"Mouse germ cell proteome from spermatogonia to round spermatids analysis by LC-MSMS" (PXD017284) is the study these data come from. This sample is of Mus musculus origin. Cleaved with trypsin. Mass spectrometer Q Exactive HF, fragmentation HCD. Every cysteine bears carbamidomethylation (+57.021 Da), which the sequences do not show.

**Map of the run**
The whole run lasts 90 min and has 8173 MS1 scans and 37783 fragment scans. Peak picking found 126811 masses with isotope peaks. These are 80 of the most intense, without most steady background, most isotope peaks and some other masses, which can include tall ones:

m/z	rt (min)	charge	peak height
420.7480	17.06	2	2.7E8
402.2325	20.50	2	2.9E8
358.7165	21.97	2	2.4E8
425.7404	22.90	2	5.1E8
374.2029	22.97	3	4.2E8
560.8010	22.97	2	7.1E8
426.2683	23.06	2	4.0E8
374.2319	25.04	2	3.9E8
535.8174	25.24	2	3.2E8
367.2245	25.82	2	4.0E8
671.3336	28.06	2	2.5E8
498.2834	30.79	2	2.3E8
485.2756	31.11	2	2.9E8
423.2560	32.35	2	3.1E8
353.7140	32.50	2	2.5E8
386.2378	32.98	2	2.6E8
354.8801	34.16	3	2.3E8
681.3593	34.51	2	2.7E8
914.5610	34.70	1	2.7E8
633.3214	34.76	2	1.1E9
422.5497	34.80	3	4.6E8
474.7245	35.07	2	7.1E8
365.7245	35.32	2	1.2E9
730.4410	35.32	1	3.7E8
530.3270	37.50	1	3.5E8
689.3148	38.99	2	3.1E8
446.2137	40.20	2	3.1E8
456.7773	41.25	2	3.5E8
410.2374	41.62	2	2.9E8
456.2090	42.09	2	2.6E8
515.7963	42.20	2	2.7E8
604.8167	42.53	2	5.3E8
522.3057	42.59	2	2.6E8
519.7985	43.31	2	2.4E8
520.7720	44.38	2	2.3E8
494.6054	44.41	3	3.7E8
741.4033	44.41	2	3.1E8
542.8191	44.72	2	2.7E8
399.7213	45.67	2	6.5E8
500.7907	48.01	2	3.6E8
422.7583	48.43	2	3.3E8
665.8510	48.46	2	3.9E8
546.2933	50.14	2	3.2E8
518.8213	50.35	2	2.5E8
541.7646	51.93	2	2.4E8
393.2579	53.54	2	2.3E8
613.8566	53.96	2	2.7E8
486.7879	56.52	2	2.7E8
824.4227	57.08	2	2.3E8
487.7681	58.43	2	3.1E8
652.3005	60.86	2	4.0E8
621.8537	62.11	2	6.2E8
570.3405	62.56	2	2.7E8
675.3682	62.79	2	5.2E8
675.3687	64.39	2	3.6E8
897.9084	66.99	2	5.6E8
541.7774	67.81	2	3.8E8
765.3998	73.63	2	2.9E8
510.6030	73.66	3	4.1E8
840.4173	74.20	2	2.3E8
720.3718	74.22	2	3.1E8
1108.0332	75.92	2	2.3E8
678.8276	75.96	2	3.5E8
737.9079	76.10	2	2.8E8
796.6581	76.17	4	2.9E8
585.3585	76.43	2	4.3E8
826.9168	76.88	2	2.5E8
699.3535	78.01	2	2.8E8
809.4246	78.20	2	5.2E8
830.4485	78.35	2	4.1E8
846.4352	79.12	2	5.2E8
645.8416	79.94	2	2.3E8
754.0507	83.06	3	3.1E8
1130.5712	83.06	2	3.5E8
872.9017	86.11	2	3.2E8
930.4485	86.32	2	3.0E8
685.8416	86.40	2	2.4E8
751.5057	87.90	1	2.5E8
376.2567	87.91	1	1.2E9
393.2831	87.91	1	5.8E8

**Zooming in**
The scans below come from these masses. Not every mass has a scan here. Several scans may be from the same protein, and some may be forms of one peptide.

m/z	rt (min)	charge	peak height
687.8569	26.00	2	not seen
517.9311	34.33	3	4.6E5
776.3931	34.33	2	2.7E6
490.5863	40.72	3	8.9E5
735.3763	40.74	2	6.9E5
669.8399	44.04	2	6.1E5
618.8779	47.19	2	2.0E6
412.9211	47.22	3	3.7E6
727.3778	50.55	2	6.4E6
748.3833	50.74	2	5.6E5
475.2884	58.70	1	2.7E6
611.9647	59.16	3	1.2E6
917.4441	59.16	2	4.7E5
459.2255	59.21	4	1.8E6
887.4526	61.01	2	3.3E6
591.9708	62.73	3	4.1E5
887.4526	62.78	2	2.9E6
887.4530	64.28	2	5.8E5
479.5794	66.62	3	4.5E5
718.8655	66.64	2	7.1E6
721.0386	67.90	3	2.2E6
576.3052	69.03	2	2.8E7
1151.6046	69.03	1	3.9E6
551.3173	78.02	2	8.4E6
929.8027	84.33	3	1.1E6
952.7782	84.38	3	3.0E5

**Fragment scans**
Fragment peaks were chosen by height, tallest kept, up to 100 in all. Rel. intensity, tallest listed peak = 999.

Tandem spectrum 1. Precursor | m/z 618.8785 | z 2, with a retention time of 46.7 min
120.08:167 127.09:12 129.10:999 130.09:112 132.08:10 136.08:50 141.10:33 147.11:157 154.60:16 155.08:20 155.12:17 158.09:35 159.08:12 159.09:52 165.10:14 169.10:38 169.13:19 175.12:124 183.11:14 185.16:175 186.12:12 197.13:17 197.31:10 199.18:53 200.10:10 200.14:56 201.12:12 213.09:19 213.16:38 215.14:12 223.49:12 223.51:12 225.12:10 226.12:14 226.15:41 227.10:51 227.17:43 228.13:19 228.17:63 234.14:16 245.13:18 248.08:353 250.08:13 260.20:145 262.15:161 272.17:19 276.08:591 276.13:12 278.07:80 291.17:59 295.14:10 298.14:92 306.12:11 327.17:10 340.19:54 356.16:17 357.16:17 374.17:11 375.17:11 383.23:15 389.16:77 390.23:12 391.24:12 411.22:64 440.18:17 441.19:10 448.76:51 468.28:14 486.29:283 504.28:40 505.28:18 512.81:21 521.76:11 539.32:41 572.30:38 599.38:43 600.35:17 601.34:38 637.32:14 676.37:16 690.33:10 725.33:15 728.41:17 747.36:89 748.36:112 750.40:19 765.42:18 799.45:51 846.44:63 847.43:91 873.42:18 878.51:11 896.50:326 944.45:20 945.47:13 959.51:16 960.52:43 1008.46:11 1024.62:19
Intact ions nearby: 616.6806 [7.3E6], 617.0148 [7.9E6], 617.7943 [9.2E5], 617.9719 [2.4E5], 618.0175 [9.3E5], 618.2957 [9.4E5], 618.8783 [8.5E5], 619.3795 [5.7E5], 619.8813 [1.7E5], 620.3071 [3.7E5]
Call: LVKPAEIPELK
Confidence: 0.99
Close rivals: none
Annotated peaks:
  147.11 y1
  260.20 y2
  486.29 y4
  599.38 y5
  728.41 y6
  799.45 y7
  896.50 y8
  448.76 y8++
  1024.62 y9
  512.81 y9++
  213.16 b2
  129.10 y1-H2O
  130.09 y1-NH3
  468.28 y4-H2O
  878.51 y8-H2O
  504.28 y9-NH3++
  185.16 a2
  298.14 internal-PAE
  340.19 internal-EIP
  411.22 internal-PAEI
  637.32 internal-PAEIPE

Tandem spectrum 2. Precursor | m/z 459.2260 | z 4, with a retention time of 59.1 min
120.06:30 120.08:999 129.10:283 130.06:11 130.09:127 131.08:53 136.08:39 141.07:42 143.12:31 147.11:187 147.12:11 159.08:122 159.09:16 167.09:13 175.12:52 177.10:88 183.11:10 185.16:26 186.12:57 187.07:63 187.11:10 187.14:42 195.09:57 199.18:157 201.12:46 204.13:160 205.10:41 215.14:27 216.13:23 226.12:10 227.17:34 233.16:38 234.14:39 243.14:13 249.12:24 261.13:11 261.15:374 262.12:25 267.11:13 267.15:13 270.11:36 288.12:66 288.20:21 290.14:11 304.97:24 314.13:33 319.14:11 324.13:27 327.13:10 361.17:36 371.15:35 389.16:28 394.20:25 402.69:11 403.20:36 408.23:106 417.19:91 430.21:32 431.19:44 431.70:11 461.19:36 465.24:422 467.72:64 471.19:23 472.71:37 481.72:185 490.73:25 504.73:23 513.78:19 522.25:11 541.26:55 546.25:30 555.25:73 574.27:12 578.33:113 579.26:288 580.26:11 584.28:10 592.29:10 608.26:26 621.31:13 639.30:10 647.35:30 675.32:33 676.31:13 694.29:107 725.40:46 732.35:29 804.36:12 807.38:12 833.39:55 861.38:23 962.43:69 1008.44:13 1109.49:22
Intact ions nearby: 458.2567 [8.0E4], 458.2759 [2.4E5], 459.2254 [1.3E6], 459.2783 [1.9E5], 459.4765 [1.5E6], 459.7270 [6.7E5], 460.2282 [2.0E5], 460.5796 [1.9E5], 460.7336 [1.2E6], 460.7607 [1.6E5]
Call: TGETIHGHEFFIGFGGK
Confidence: 0.99
Close rivals: none
Annotated peaks:
  147.11 y1
  204.13 y2
  261.15 y3
  131.08 y3++
  408.23 y4
  465.24 y5
  578.33 y6
  725.40 y7
  159.08 b2
  288.12 b3
  389.16 b4
  639.30 b6
  833.39 b8
  417.19 b8++
  962.43 b9
  481.72 b9++
  1109.49 b10
  555.25 b10++
  129.10 y1-H2O
  130.09 y1-NH3
  186.12 y2-H2O
  187.11 y2-NH3
  243.14 y3-H2O
  141.07 b2-H2O
  270.11 b3-H2O
  371.15 b4-H2O
  472.71 b9-H2O++
  546.25 b10-H2O++
  676.31 b12-H2O++
  361.17 a4
  167.09 internal-HG-CO
  177.10 internal-GF-CO
  187.07 internal-GE
  187.14 internal-TI-CO
  195.09 internal-HG
  205.10 internal-GF
  215.14 internal-TI
  262.12 internal-GFG
  267.11 internal-HE
  319.14 internal-GFGG
  324.13 internal-GHE
  461.19 internal-HGHE
  471.19 internal-GHEF
  120.08 F immonium

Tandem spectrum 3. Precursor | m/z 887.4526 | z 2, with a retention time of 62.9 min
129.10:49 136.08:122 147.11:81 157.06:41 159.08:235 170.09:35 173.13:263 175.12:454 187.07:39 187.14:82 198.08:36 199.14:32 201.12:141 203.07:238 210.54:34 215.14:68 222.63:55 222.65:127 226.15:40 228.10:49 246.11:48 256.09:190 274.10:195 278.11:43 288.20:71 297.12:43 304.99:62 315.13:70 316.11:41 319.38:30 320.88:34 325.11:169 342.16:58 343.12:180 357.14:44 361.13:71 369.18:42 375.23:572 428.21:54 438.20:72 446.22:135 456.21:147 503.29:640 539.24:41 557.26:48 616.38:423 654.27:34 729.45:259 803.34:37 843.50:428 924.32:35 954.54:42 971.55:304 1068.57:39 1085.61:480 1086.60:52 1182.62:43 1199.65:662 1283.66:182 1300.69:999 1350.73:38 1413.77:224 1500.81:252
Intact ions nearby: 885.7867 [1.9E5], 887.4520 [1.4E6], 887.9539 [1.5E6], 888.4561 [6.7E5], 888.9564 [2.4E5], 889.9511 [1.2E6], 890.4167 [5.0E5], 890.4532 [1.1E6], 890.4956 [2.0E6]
Call: SN(+0.98)ASLTNNQNLIQSLR
Confidence: 0.98
Close rivals: none
Annotated peaks:
  175.12 y1
  288.20 y2
  375.23 y3
  503.29 y4
  616.38 y5
  729.45 y6
  843.50 y7
  971.55 y8
  1085.61 y9
  1199.65 y10
  1300.69 y11
  1413.77 y12
  1500.81 y13
  203.07 b2
  274.10 b3
  361.13 b4
  954.54 y8-NH3
  1068.57 y9-NH3
  1182.62 y10-NH3
  1283.66 y11-NH3
  256.09 b3-H2O
  343.12 b4-H2O
  456.21 b5-H2O
  557.26 b6-H2O
  246.11 a3
  159.08 internal-AS
  173.13 internal-SL-CO
  187.07 internal-N(+0.98)A
  187.14 internal-LT-CO
  201.12 internal-SL
  215.14 internal-LT

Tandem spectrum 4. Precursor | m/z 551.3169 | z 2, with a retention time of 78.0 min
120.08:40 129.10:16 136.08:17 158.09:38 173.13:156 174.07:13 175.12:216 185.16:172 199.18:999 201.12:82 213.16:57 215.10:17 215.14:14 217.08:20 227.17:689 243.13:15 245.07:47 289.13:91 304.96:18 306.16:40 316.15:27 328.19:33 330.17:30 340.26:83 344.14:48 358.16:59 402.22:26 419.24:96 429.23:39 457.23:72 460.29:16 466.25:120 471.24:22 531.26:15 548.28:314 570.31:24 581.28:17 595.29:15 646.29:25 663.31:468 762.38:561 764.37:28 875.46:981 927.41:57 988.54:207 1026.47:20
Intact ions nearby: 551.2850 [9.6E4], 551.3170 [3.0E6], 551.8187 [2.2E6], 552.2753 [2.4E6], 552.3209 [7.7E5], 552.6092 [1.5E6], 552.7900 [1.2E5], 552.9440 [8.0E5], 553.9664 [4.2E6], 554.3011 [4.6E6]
Call: LLLGLMQADK
Confidence: 0.40
Close rivals: anything else (0.60)
Annotated peaks:
  762.38 y7
  875.46 y8
  988.54 y9
  227.17 b2
  340.26 b3
  129.10 y1-H2O
  316.15 y3-NH3
  429.23 y8-H2O++
  199.18 a2

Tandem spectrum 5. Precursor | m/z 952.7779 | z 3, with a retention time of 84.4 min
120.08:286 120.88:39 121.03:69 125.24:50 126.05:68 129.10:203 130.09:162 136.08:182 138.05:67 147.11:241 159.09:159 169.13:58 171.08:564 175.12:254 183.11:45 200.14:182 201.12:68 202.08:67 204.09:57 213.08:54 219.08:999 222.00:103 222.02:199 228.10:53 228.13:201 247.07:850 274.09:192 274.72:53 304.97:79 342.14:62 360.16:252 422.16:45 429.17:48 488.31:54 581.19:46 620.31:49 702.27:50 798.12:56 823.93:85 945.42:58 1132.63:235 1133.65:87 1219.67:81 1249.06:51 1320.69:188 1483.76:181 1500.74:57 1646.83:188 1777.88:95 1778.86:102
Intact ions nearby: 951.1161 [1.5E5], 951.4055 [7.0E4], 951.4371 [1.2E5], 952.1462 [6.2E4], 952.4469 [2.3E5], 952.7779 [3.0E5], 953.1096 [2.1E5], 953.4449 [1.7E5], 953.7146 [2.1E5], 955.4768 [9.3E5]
Call: DMLNSSAMDIMYYTSPLYRDELVK as its M+1 isotope
Confidence: 0.85
Close rivals: anything else (0.15)
Annotated peaks:
  147.11 y1
  488.31 y4
  1132.63 y9
  1219.67 y10
  1320.69 y11
  1483.76 y12
  1646.83 y13
  823.93 y13++
  1777.88 y14
  247.07 b2
  360.16 b3
  1249.06 b21++
  129.10 y1-H2O
  130.09 y1-NH3
  702.27 b7-NH3
  219.08 a2
  200.14 internal-LN-CO
  202.08 internal-NS
  228.13 internal-LN
  136.08 Y immonium

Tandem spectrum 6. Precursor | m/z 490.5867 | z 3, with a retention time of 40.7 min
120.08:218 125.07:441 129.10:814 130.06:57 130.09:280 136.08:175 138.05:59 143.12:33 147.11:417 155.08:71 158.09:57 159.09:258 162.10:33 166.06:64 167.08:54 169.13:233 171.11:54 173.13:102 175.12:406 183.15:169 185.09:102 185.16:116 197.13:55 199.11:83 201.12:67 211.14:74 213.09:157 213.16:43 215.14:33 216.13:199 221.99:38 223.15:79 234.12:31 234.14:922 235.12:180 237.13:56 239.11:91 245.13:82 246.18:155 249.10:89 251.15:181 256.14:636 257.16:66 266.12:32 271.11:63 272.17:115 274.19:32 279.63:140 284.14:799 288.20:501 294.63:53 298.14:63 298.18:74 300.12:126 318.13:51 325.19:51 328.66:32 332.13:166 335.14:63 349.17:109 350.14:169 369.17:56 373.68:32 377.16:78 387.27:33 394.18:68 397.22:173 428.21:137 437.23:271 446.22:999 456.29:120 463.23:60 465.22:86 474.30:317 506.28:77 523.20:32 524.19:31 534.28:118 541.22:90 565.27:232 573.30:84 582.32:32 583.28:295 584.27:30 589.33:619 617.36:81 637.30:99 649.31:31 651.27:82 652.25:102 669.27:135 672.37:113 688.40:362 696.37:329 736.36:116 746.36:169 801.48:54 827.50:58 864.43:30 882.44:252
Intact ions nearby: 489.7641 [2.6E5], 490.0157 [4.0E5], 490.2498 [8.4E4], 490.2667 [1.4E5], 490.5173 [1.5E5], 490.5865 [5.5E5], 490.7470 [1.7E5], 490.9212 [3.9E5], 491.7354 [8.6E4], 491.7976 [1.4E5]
Call: QHQM(+15.99)QLVDSIVR
Confidence: 0.99
Close rivals: none
Annotated peaks:
  175.12 y1
  274.19 y2
  387.27 y3
  474.30 y4
  589.33 y5
  688.40 y6
  801.48 y7
  266.12 b2
  394.18 b3
  541.22 b4
  271.11 b4++
  669.27 b5
  335.14 b5++
  158.09 y1-NH3
  257.16 y2-NH3
  456.29 y4-H2O
  249.10 b2-NH3
  377.16 b3-NH3
  523.20 b4-H2O
  524.19 b4-NH3
  651.27 b5-H2O
  652.25 b5-NH3

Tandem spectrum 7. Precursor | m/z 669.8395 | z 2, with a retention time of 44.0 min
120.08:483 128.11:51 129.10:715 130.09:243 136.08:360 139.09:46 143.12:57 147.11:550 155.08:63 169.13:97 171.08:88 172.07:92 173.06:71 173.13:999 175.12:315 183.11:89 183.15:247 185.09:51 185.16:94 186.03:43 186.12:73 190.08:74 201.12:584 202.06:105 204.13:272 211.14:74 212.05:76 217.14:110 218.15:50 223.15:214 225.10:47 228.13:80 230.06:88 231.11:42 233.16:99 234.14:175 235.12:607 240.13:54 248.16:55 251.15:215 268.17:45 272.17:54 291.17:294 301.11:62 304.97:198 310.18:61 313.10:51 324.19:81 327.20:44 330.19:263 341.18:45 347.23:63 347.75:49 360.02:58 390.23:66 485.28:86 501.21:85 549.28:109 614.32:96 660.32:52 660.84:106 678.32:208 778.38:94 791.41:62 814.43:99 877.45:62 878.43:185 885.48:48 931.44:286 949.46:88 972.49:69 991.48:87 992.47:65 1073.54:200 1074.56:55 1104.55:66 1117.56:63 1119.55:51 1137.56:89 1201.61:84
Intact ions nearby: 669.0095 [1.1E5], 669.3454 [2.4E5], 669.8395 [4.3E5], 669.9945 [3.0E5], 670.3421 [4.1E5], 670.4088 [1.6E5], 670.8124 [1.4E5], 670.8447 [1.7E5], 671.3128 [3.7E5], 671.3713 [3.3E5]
Call: HPLNVLCDVSGK
Confidence: 0.99
Close rivals: none
Annotated peaks:
  147.11 y1
  204.13 y2
  291.17 y3
  390.23 y4
  778.38 y7
  877.45 y8
  991.48 y9
  1104.55 y10
  1201.61 y11
  235.12 b2
  949.46 b8
  129.10 y1-H2O
  130.09 y1-NH3
  186.12 y2-H2O
  330.19 b3-H2O
  931.44 b8-H2O
  1117.56 b10-H2O
  660.84 parent-H2O++
  327.20 internal-LNV

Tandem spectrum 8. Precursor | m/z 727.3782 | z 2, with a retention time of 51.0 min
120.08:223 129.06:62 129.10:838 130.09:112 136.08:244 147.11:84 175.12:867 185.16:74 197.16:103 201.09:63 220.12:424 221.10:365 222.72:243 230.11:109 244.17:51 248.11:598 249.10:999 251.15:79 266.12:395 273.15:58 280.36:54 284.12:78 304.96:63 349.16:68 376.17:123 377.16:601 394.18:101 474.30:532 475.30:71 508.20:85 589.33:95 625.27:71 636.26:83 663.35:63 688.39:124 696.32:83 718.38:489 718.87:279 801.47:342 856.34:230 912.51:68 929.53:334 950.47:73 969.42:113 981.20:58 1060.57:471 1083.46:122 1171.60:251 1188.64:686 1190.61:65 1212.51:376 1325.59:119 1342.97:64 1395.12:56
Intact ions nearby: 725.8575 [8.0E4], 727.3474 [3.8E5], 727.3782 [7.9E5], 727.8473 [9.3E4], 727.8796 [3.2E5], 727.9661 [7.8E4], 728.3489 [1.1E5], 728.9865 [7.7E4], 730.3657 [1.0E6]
Compared with scan 6, the neutral mass is about 16.00 Da lighter. Recurring here: scan 6's b2, b3, y1, y4, y5, y6 and y7.
Call: QHQMQLVDSIVR
Confidence: 0.99
Close rivals: none
Annotated peaks:
  175.12 y1
  474.30 y4
  589.33 y5
  688.39 y6
  801.47 y7
  929.53 y8
  1060.57 y9
  1188.64 y10
  663.35 y11++
  266.12 b2
  394.18 b3
  912.51 y8-NH3
  1171.60 y10-NH3
  248.11 b2-H2O
  249.10 b2-NH3
  376.17 b3-H2O
  377.16 b3-NH3
  508.20 b4-NH3
  636.26 b5-NH3
  718.38 parent-H2O++
  718.87 parent-NH3++

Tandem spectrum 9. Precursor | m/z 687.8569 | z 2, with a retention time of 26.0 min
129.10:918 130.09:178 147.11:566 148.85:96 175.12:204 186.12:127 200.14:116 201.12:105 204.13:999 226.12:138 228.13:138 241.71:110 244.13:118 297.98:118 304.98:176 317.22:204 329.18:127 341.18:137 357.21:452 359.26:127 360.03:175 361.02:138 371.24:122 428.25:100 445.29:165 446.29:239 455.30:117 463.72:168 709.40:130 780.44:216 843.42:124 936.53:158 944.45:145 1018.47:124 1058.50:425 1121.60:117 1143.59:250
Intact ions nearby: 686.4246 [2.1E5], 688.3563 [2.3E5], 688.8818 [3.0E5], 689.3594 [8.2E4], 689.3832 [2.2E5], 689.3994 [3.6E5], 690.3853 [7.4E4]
Call: RHYGESITNIGK
Confidence: 0.90
Close rivals: none
Annotated peaks:
  147.11 y1
  204.13 y2
  317.22 y3
  843.42 b7
  944.45 b8
  1058.50 b9
  129.10 y1-H2O
  130.09 y1-NH3
  186.12 y2-H2O
  463.72 b8-H2O++
  329.18 internal-ITN

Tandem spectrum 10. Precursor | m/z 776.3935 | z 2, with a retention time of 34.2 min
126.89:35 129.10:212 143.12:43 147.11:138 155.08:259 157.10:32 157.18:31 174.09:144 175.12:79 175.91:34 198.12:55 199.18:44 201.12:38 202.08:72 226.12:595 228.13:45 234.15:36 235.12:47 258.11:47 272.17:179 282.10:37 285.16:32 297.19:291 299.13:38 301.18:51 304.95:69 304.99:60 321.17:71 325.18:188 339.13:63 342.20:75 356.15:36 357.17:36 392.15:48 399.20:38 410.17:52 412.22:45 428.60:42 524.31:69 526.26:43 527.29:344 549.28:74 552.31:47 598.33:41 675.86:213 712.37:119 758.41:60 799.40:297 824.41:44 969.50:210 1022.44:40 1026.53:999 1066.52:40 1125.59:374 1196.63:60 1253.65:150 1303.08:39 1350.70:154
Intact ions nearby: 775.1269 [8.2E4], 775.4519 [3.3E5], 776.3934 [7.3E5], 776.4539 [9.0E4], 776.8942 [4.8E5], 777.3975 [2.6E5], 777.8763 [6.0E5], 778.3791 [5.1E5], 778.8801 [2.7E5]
Call: NSPGAVGGLSNAPGTPR
Confidence: 0.99
Close rivals: none
Annotated peaks:
  175.12 y1
  272.17 y2
  527.29 y5
  598.33 y6
  712.37 y7
  799.40 y8
  969.50 y10
  1026.53 y11
  1125.59 y12
  1196.63 y13
  1253.65 y14
  1350.70 y15
  675.86 y15++
  202.08 b2
  299.13 b3
  356.15 b4
  526.26 b6
  282.10 b3-NH3
  339.13 b4-NH3
  410.17 b5-NH3
  174.09 a2
  129.10 internal-VG-CO
  155.08 internal-PG
  157.10 internal-VG
  201.12 internal-LS
  226.12 internal-PGA
  228.13 internal-GAV
  285.16 internal-GAVG
  325.18 internal-PGAV

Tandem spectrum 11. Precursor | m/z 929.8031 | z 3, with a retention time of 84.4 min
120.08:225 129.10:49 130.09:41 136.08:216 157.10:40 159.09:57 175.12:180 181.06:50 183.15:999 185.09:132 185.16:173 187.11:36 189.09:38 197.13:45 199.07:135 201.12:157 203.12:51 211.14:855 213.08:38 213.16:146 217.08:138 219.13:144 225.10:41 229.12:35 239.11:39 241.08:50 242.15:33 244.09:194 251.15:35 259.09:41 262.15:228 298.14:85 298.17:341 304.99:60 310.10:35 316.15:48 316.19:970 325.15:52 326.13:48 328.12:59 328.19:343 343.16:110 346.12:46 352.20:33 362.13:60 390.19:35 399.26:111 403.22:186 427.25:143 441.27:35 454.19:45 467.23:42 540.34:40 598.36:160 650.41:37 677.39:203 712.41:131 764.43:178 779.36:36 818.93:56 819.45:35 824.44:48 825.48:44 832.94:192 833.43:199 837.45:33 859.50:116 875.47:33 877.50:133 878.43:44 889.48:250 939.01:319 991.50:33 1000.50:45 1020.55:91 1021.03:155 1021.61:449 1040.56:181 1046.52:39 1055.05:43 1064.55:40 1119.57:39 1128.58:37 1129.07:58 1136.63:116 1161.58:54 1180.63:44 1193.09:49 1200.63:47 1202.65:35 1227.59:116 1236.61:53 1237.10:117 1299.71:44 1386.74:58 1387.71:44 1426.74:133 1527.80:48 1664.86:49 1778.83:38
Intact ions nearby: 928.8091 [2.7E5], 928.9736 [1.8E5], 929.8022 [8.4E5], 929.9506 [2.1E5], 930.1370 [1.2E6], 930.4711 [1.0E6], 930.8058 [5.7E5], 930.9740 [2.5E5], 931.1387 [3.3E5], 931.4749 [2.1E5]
Call: VLDVLHSLYGTLDTHLVYSEESPLS
Confidence: 0.99
Close rivals: none
Annotated peaks:
  219.13 y2
  316.19 y3
  403.22 y4
  213.16 b2
  328.19 b3
  427.25 b4
  540.34 b5
  677.39 b6
  764.43 b7
  877.50 b8
  1040.56 b9
  1426.74 b13
  1527.80 b14
  1664.86 b15
  832.94 b15++
  889.48 b16++
  939.01 b17++
  1020.55 b18++
  1128.58 b20++
  1193.09 b21++
  1236.61 b22++
  201.12 y2-H2O
  298.17 y3-H2O
  859.50 b8-H2O
  1180.63 b11-H2O
  1055.05 b19-H2O++
  1119.57 b20-H2O++
  1227.59 b22-H2O++
  185.16 a2
  399.26 a4
  157.10 internal-SP-CO
  183.15 internal-PL-CO
  185.09 internal-SP
  189.09 internal-DT-CO
  199.07 internal-DT-H2O
  211.14 internal-PL
  217.08 internal-DT
  225.10 internal-HS
  229.12 internal-LD
  239.11 internal-TH
  241.08 internal-EE-H2O
  259.09 internal-EE
  328.12 internal-SEE-H2O
  346.12 internal-SEE
  352.20 internal-THL
  136.08 Y immonium

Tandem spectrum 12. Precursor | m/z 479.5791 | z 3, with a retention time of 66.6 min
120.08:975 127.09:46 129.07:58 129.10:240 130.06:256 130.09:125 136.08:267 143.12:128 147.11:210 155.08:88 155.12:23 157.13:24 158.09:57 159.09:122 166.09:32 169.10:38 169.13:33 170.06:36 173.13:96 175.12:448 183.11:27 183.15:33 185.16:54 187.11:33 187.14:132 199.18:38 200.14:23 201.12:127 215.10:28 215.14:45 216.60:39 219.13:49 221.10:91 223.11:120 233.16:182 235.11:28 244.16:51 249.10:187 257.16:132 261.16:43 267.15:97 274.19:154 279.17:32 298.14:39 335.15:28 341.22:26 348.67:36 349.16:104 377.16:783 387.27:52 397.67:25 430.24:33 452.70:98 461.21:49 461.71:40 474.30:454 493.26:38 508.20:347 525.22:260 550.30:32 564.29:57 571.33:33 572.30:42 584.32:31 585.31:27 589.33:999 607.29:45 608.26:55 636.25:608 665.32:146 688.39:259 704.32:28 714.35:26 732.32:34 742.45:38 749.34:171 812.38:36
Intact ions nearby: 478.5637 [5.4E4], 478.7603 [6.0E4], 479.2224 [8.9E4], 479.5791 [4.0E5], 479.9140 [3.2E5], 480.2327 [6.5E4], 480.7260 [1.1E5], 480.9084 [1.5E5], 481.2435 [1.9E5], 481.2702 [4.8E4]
Against scan 8, this peptide measures about 17.03 Da lighter. Shared peaks include scan 8's y1, y4, y5 and y6. Moved by the same mass: that scan's b2 to 249.10, b3 to 377.16.
Call: (-17.03)-QHQMQLVDSIVR
Confidence: 0.99
Close rivals: none
Annotated peaks:
  175.12 y1
  274.19 y2
  387.27 y3
  474.30 y4
  589.33 y5
  688.39 y6
  249.10 b2
  377.16 b3
  508.20 b4
  636.25 b5
  749.34 b6
  158.09 y1-NH3
  257.16 y2-NH3
  572.30 y5-NH3
  221.10 a2
  349.16 a3
  608.26 a5
  173.13 internal-SI-CO
  183.11 internal-SI-H2O
  187.11 internal-VD-CO
  201.12 internal-SI
  215.10 internal-VD
  341.22 internal-QLV
  525.22 internal-HQMQ

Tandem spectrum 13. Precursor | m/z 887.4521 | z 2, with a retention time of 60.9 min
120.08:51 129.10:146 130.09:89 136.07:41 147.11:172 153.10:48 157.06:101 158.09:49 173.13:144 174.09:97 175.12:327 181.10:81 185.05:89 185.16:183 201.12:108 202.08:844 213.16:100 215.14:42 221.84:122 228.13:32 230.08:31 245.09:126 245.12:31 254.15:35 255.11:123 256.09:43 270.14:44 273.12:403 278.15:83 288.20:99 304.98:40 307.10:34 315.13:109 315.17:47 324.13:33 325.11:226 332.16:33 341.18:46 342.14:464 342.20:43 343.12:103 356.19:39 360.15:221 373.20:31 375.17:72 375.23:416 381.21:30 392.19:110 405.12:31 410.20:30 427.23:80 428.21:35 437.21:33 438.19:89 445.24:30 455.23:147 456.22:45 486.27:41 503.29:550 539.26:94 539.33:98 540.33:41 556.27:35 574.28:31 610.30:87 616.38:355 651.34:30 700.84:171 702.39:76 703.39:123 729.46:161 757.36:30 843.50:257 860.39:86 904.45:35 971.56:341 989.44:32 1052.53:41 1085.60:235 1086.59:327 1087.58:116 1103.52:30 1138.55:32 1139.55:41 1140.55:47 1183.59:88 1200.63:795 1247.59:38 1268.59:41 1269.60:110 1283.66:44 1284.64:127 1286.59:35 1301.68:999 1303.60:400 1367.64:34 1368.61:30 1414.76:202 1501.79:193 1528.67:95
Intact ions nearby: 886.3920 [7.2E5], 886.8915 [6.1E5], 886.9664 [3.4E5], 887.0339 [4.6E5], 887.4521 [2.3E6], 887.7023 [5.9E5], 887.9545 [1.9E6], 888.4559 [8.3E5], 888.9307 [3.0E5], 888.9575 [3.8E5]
The same precursor as scan 3, but 2 min earlier. A modification may sit on another residue here, which would move the fragments between the two sites. Shared peaks include that scan's y2, y3, y4, y5, y6, y7, y8 and y9.
Call: SNASLTN(+0.98)NQNLIQSLR
Confidence: 0.55
Close rivals: SNASLTNN(+0.98)QNLIQSLR (0.45)
The fragments leave the site open.
Annotated peaks under the best match:
  175.12 y1
  288.20 y2
  375.23 y3
  503.29 y4
  616.38 y5
  729.46 y6
  843.50 y7
  971.56 y8
  1085.60 y9
  1200.63 y10
  1301.68 y11
  651.34 y11++
  1414.76 y12
  1501.79 y13
  202.08 b2
  273.12 b3
  360.15 b4
  574.28 b6
  158.09 y1-NH3
  486.27 y4-NH3
  1183.59 y10-NH3
  1283.66 y11-H2O
  185.05 b2-NH3
  255.11 b3-H2O
  256.09 b3-NH3
  342.14 b4-H2O
  343.12 b4-NH3
  455.23 b5-H2O
  556.27 b6-H2O
  174.09 a2
  245.12 a3
  332.16 a4
  173.13 internal-SL-CO
  201.12 internal-SL
  215.14 internal-LT
  228.13 internal-NL
  230.08 internal-N(+0.98)N
  356.19 internal-QNL

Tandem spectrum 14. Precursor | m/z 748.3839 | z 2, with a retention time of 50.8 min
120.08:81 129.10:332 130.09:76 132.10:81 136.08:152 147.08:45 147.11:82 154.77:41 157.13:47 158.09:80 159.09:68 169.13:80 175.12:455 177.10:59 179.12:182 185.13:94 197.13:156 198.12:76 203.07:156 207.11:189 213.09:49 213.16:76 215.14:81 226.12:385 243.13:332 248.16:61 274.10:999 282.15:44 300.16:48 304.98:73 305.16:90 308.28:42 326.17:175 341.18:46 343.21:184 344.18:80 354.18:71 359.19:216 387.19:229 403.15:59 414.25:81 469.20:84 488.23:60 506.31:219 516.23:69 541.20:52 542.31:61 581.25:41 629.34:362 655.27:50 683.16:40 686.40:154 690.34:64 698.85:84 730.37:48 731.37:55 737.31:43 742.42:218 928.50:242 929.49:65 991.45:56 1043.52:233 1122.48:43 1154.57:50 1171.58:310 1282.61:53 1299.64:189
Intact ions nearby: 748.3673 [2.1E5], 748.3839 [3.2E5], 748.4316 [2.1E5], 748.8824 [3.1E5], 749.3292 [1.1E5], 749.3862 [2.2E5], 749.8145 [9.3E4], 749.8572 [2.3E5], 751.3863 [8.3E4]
Call: VPQQDWLSQAPAR
Confidence: 0.99
Close rivals: none
Annotated peaks:
  175.12 y1
  343.21 y3
  414.25 y4
  542.31 y5
  629.34 y6
  742.42 y7
  928.50 y8
  1043.52 y9
  1171.58 y10
  1299.64 y11
  698.85 y12++
  197.13 b2
  158.09 y1-NH3
  1154.57 y10-NH3
  1282.61 y11-NH3
  690.34 y12-NH3++
  179.12 b2-H2O
  169.13 a2
  354.18 internal-PQQ
  469.20 internal-PQQD
  159.09 W immonium

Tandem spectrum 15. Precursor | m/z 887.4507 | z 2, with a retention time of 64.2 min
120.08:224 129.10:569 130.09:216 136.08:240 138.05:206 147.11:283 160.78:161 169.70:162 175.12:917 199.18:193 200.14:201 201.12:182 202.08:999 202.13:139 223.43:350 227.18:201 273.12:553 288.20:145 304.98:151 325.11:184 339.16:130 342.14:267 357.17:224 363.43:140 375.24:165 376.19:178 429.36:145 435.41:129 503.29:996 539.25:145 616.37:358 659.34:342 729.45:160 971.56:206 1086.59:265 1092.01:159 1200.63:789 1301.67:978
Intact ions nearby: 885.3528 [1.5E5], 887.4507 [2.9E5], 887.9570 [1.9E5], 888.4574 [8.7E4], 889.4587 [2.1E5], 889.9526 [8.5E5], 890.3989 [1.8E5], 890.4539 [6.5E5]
The same precursor as scan 3. A modification may sit on another residue here, which would move the fragments between the two sites. Recurring here: that scan's y1, y2, y3, y4, y5, y6 and y8.
Call: SNASLTNN(+0.98)QNLIQSLR
Confidence: 0.95
Close rivals: none
Annotated peaks:
  175.12 y1
  288.20 y2
  375.24 y3
  503.29 y4
  616.37 y5
  729.45 y6
  971.56 y8
  1086.59 y9
  1200.63 y10
  1301.67 y11
  202.08 b2
  273.12 b3
  342.14 b4-H2O
  199.18 internal-LI-CO
  201.12 internal-SL
  227.18 internal-LI

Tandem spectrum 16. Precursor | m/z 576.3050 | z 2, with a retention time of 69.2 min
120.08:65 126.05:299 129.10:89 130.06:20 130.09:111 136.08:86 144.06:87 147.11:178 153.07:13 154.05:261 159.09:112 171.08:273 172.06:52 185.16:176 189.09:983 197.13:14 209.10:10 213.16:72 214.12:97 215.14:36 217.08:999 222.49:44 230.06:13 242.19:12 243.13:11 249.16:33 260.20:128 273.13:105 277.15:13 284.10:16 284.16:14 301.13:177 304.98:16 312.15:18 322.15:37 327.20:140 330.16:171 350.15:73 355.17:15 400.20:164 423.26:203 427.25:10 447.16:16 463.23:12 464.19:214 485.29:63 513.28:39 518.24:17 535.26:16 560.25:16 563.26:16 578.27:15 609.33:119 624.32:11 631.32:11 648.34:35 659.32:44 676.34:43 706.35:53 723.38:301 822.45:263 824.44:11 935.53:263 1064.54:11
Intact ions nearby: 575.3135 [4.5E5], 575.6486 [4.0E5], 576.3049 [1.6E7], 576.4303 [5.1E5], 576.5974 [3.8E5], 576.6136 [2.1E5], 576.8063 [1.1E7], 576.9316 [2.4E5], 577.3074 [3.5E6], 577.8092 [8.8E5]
Call: SELVNWYLK
Confidence: 0.99
Close rivals: none
Annotated peaks:
  147.11 y1
  260.20 y2
  423.26 y3
  609.33 y4
  723.38 y5
  822.45 y6
  935.53 y7
  217.08 b2
  330.16 b3
  129.10 y1-H2O
  130.09 y1-NH3
  242.19 y2-H2O
  706.35 y5-NH3
  312.15 b3-H2O
  189.09 a2
  185.16 internal-LV-CO
  213.16 internal-LV
  214.12 internal-VN
  215.14 internal-EL-CO
  243.13 internal-EL
  249.16 internal-YL-CO
  273.13 internal-NW-CO
  277.15 internal-YL
  301.13 internal-NW
  322.15 internal-WY-CO
  327.20 internal-LVN
  350.15 internal-WY
  400.20 internal-VNW
  463.23 internal-WYL
  464.19 internal-NWY
  513.28 internal-LVNW
  563.26 internal-VNWY
  136.08 Y immonium
  159.09 W immonium

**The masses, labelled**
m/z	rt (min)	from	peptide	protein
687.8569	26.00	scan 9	RHYGESITNIGK	Ddhd1
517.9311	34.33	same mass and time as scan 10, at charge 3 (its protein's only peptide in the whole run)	NSPGAVGGLSNAPGTPR	Ssbp4 (rests on one peptide)
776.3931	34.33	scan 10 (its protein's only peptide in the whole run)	NSPGAVGGLSNAPGTPR	Ssbp4 (rests on one peptide)
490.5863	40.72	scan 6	QHQM(+15.99)QLVDSIVR	Tpr
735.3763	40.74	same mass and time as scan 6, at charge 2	QHQM(+15.99)QLVDSIVR	Tpr
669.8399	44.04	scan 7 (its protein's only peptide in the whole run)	HPLNVLCDVSGK	Dock8 (rests on one peptide)
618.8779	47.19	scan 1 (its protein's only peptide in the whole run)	LVKPAEIPELK	Slc4a1ap (rests on one peptide)
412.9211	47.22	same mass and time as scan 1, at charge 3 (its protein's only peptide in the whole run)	LVKPAEIPELK	Slc4a1ap (rests on one peptide)
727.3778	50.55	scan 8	QHQMQLVDSIVR	Tpr
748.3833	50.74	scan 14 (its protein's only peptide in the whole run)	VPQQDWLSQAPAR	Erg (rests on one peptide)
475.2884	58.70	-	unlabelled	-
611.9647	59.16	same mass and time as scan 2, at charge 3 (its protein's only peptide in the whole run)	TGETIHGHEFFIGFGGK	Rbks (rests on one peptide)
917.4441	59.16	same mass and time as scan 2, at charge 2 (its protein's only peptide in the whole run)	TGETIHGHEFFIGFGGK	Rbks (rests on one peptide)
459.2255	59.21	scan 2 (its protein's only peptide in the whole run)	TGETIHGHEFFIGFGGK	Rbks (rests on one peptide)
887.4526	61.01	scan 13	SNASLTN(+0.98)NQNLIQSLR (site uncertain)	Tpr
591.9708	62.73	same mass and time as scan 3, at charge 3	SN(+0.98)ASLTNNQNLIQSLR	Tpr
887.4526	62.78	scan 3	SN(+0.98)ASLTNNQNLIQSLR	Tpr
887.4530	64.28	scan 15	SNASLTNN(+0.98)QNLIQSLR	Tpr
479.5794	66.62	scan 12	(-17.03)-QHQMQLVDSIVR	Tpr
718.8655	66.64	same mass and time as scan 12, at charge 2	(-17.03)-QHQMQLVDSIVR	Tpr
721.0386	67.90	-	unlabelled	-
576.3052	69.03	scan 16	SELVNWYLK	Mcm6
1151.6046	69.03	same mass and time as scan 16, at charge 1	SELVNWYLK	Mcm6
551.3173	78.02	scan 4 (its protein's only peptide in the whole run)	LLLGLMQADK (only a guess)	Dnah14, if the peptide is right (rests on one peptide)
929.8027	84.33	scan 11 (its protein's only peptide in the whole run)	VLDVLHSLYGTLDTHLVYSEESPLS	UPF0489 protein C5orf22 homolog (Q8BGC1) (rests on one peptide)
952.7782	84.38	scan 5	DMLNSSAMDIMYYTSPLYRDELVK as its M+1 isotope	Ddhd1

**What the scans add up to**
- Scans 3, 6, 8, 12, 13 and 15: 2 peptides of Nucleoprotein TPR (Tpr, F6ZDS4). These scans cover residues 672-683 and 1459-1474 of its 2431 residues.
- Scans 5 and 9: 2 peptides of DDHD domain containing 1 (Ddhd1, F8WIJ5). These scans cover residues 499-522 and 751-762 of its 918 residues.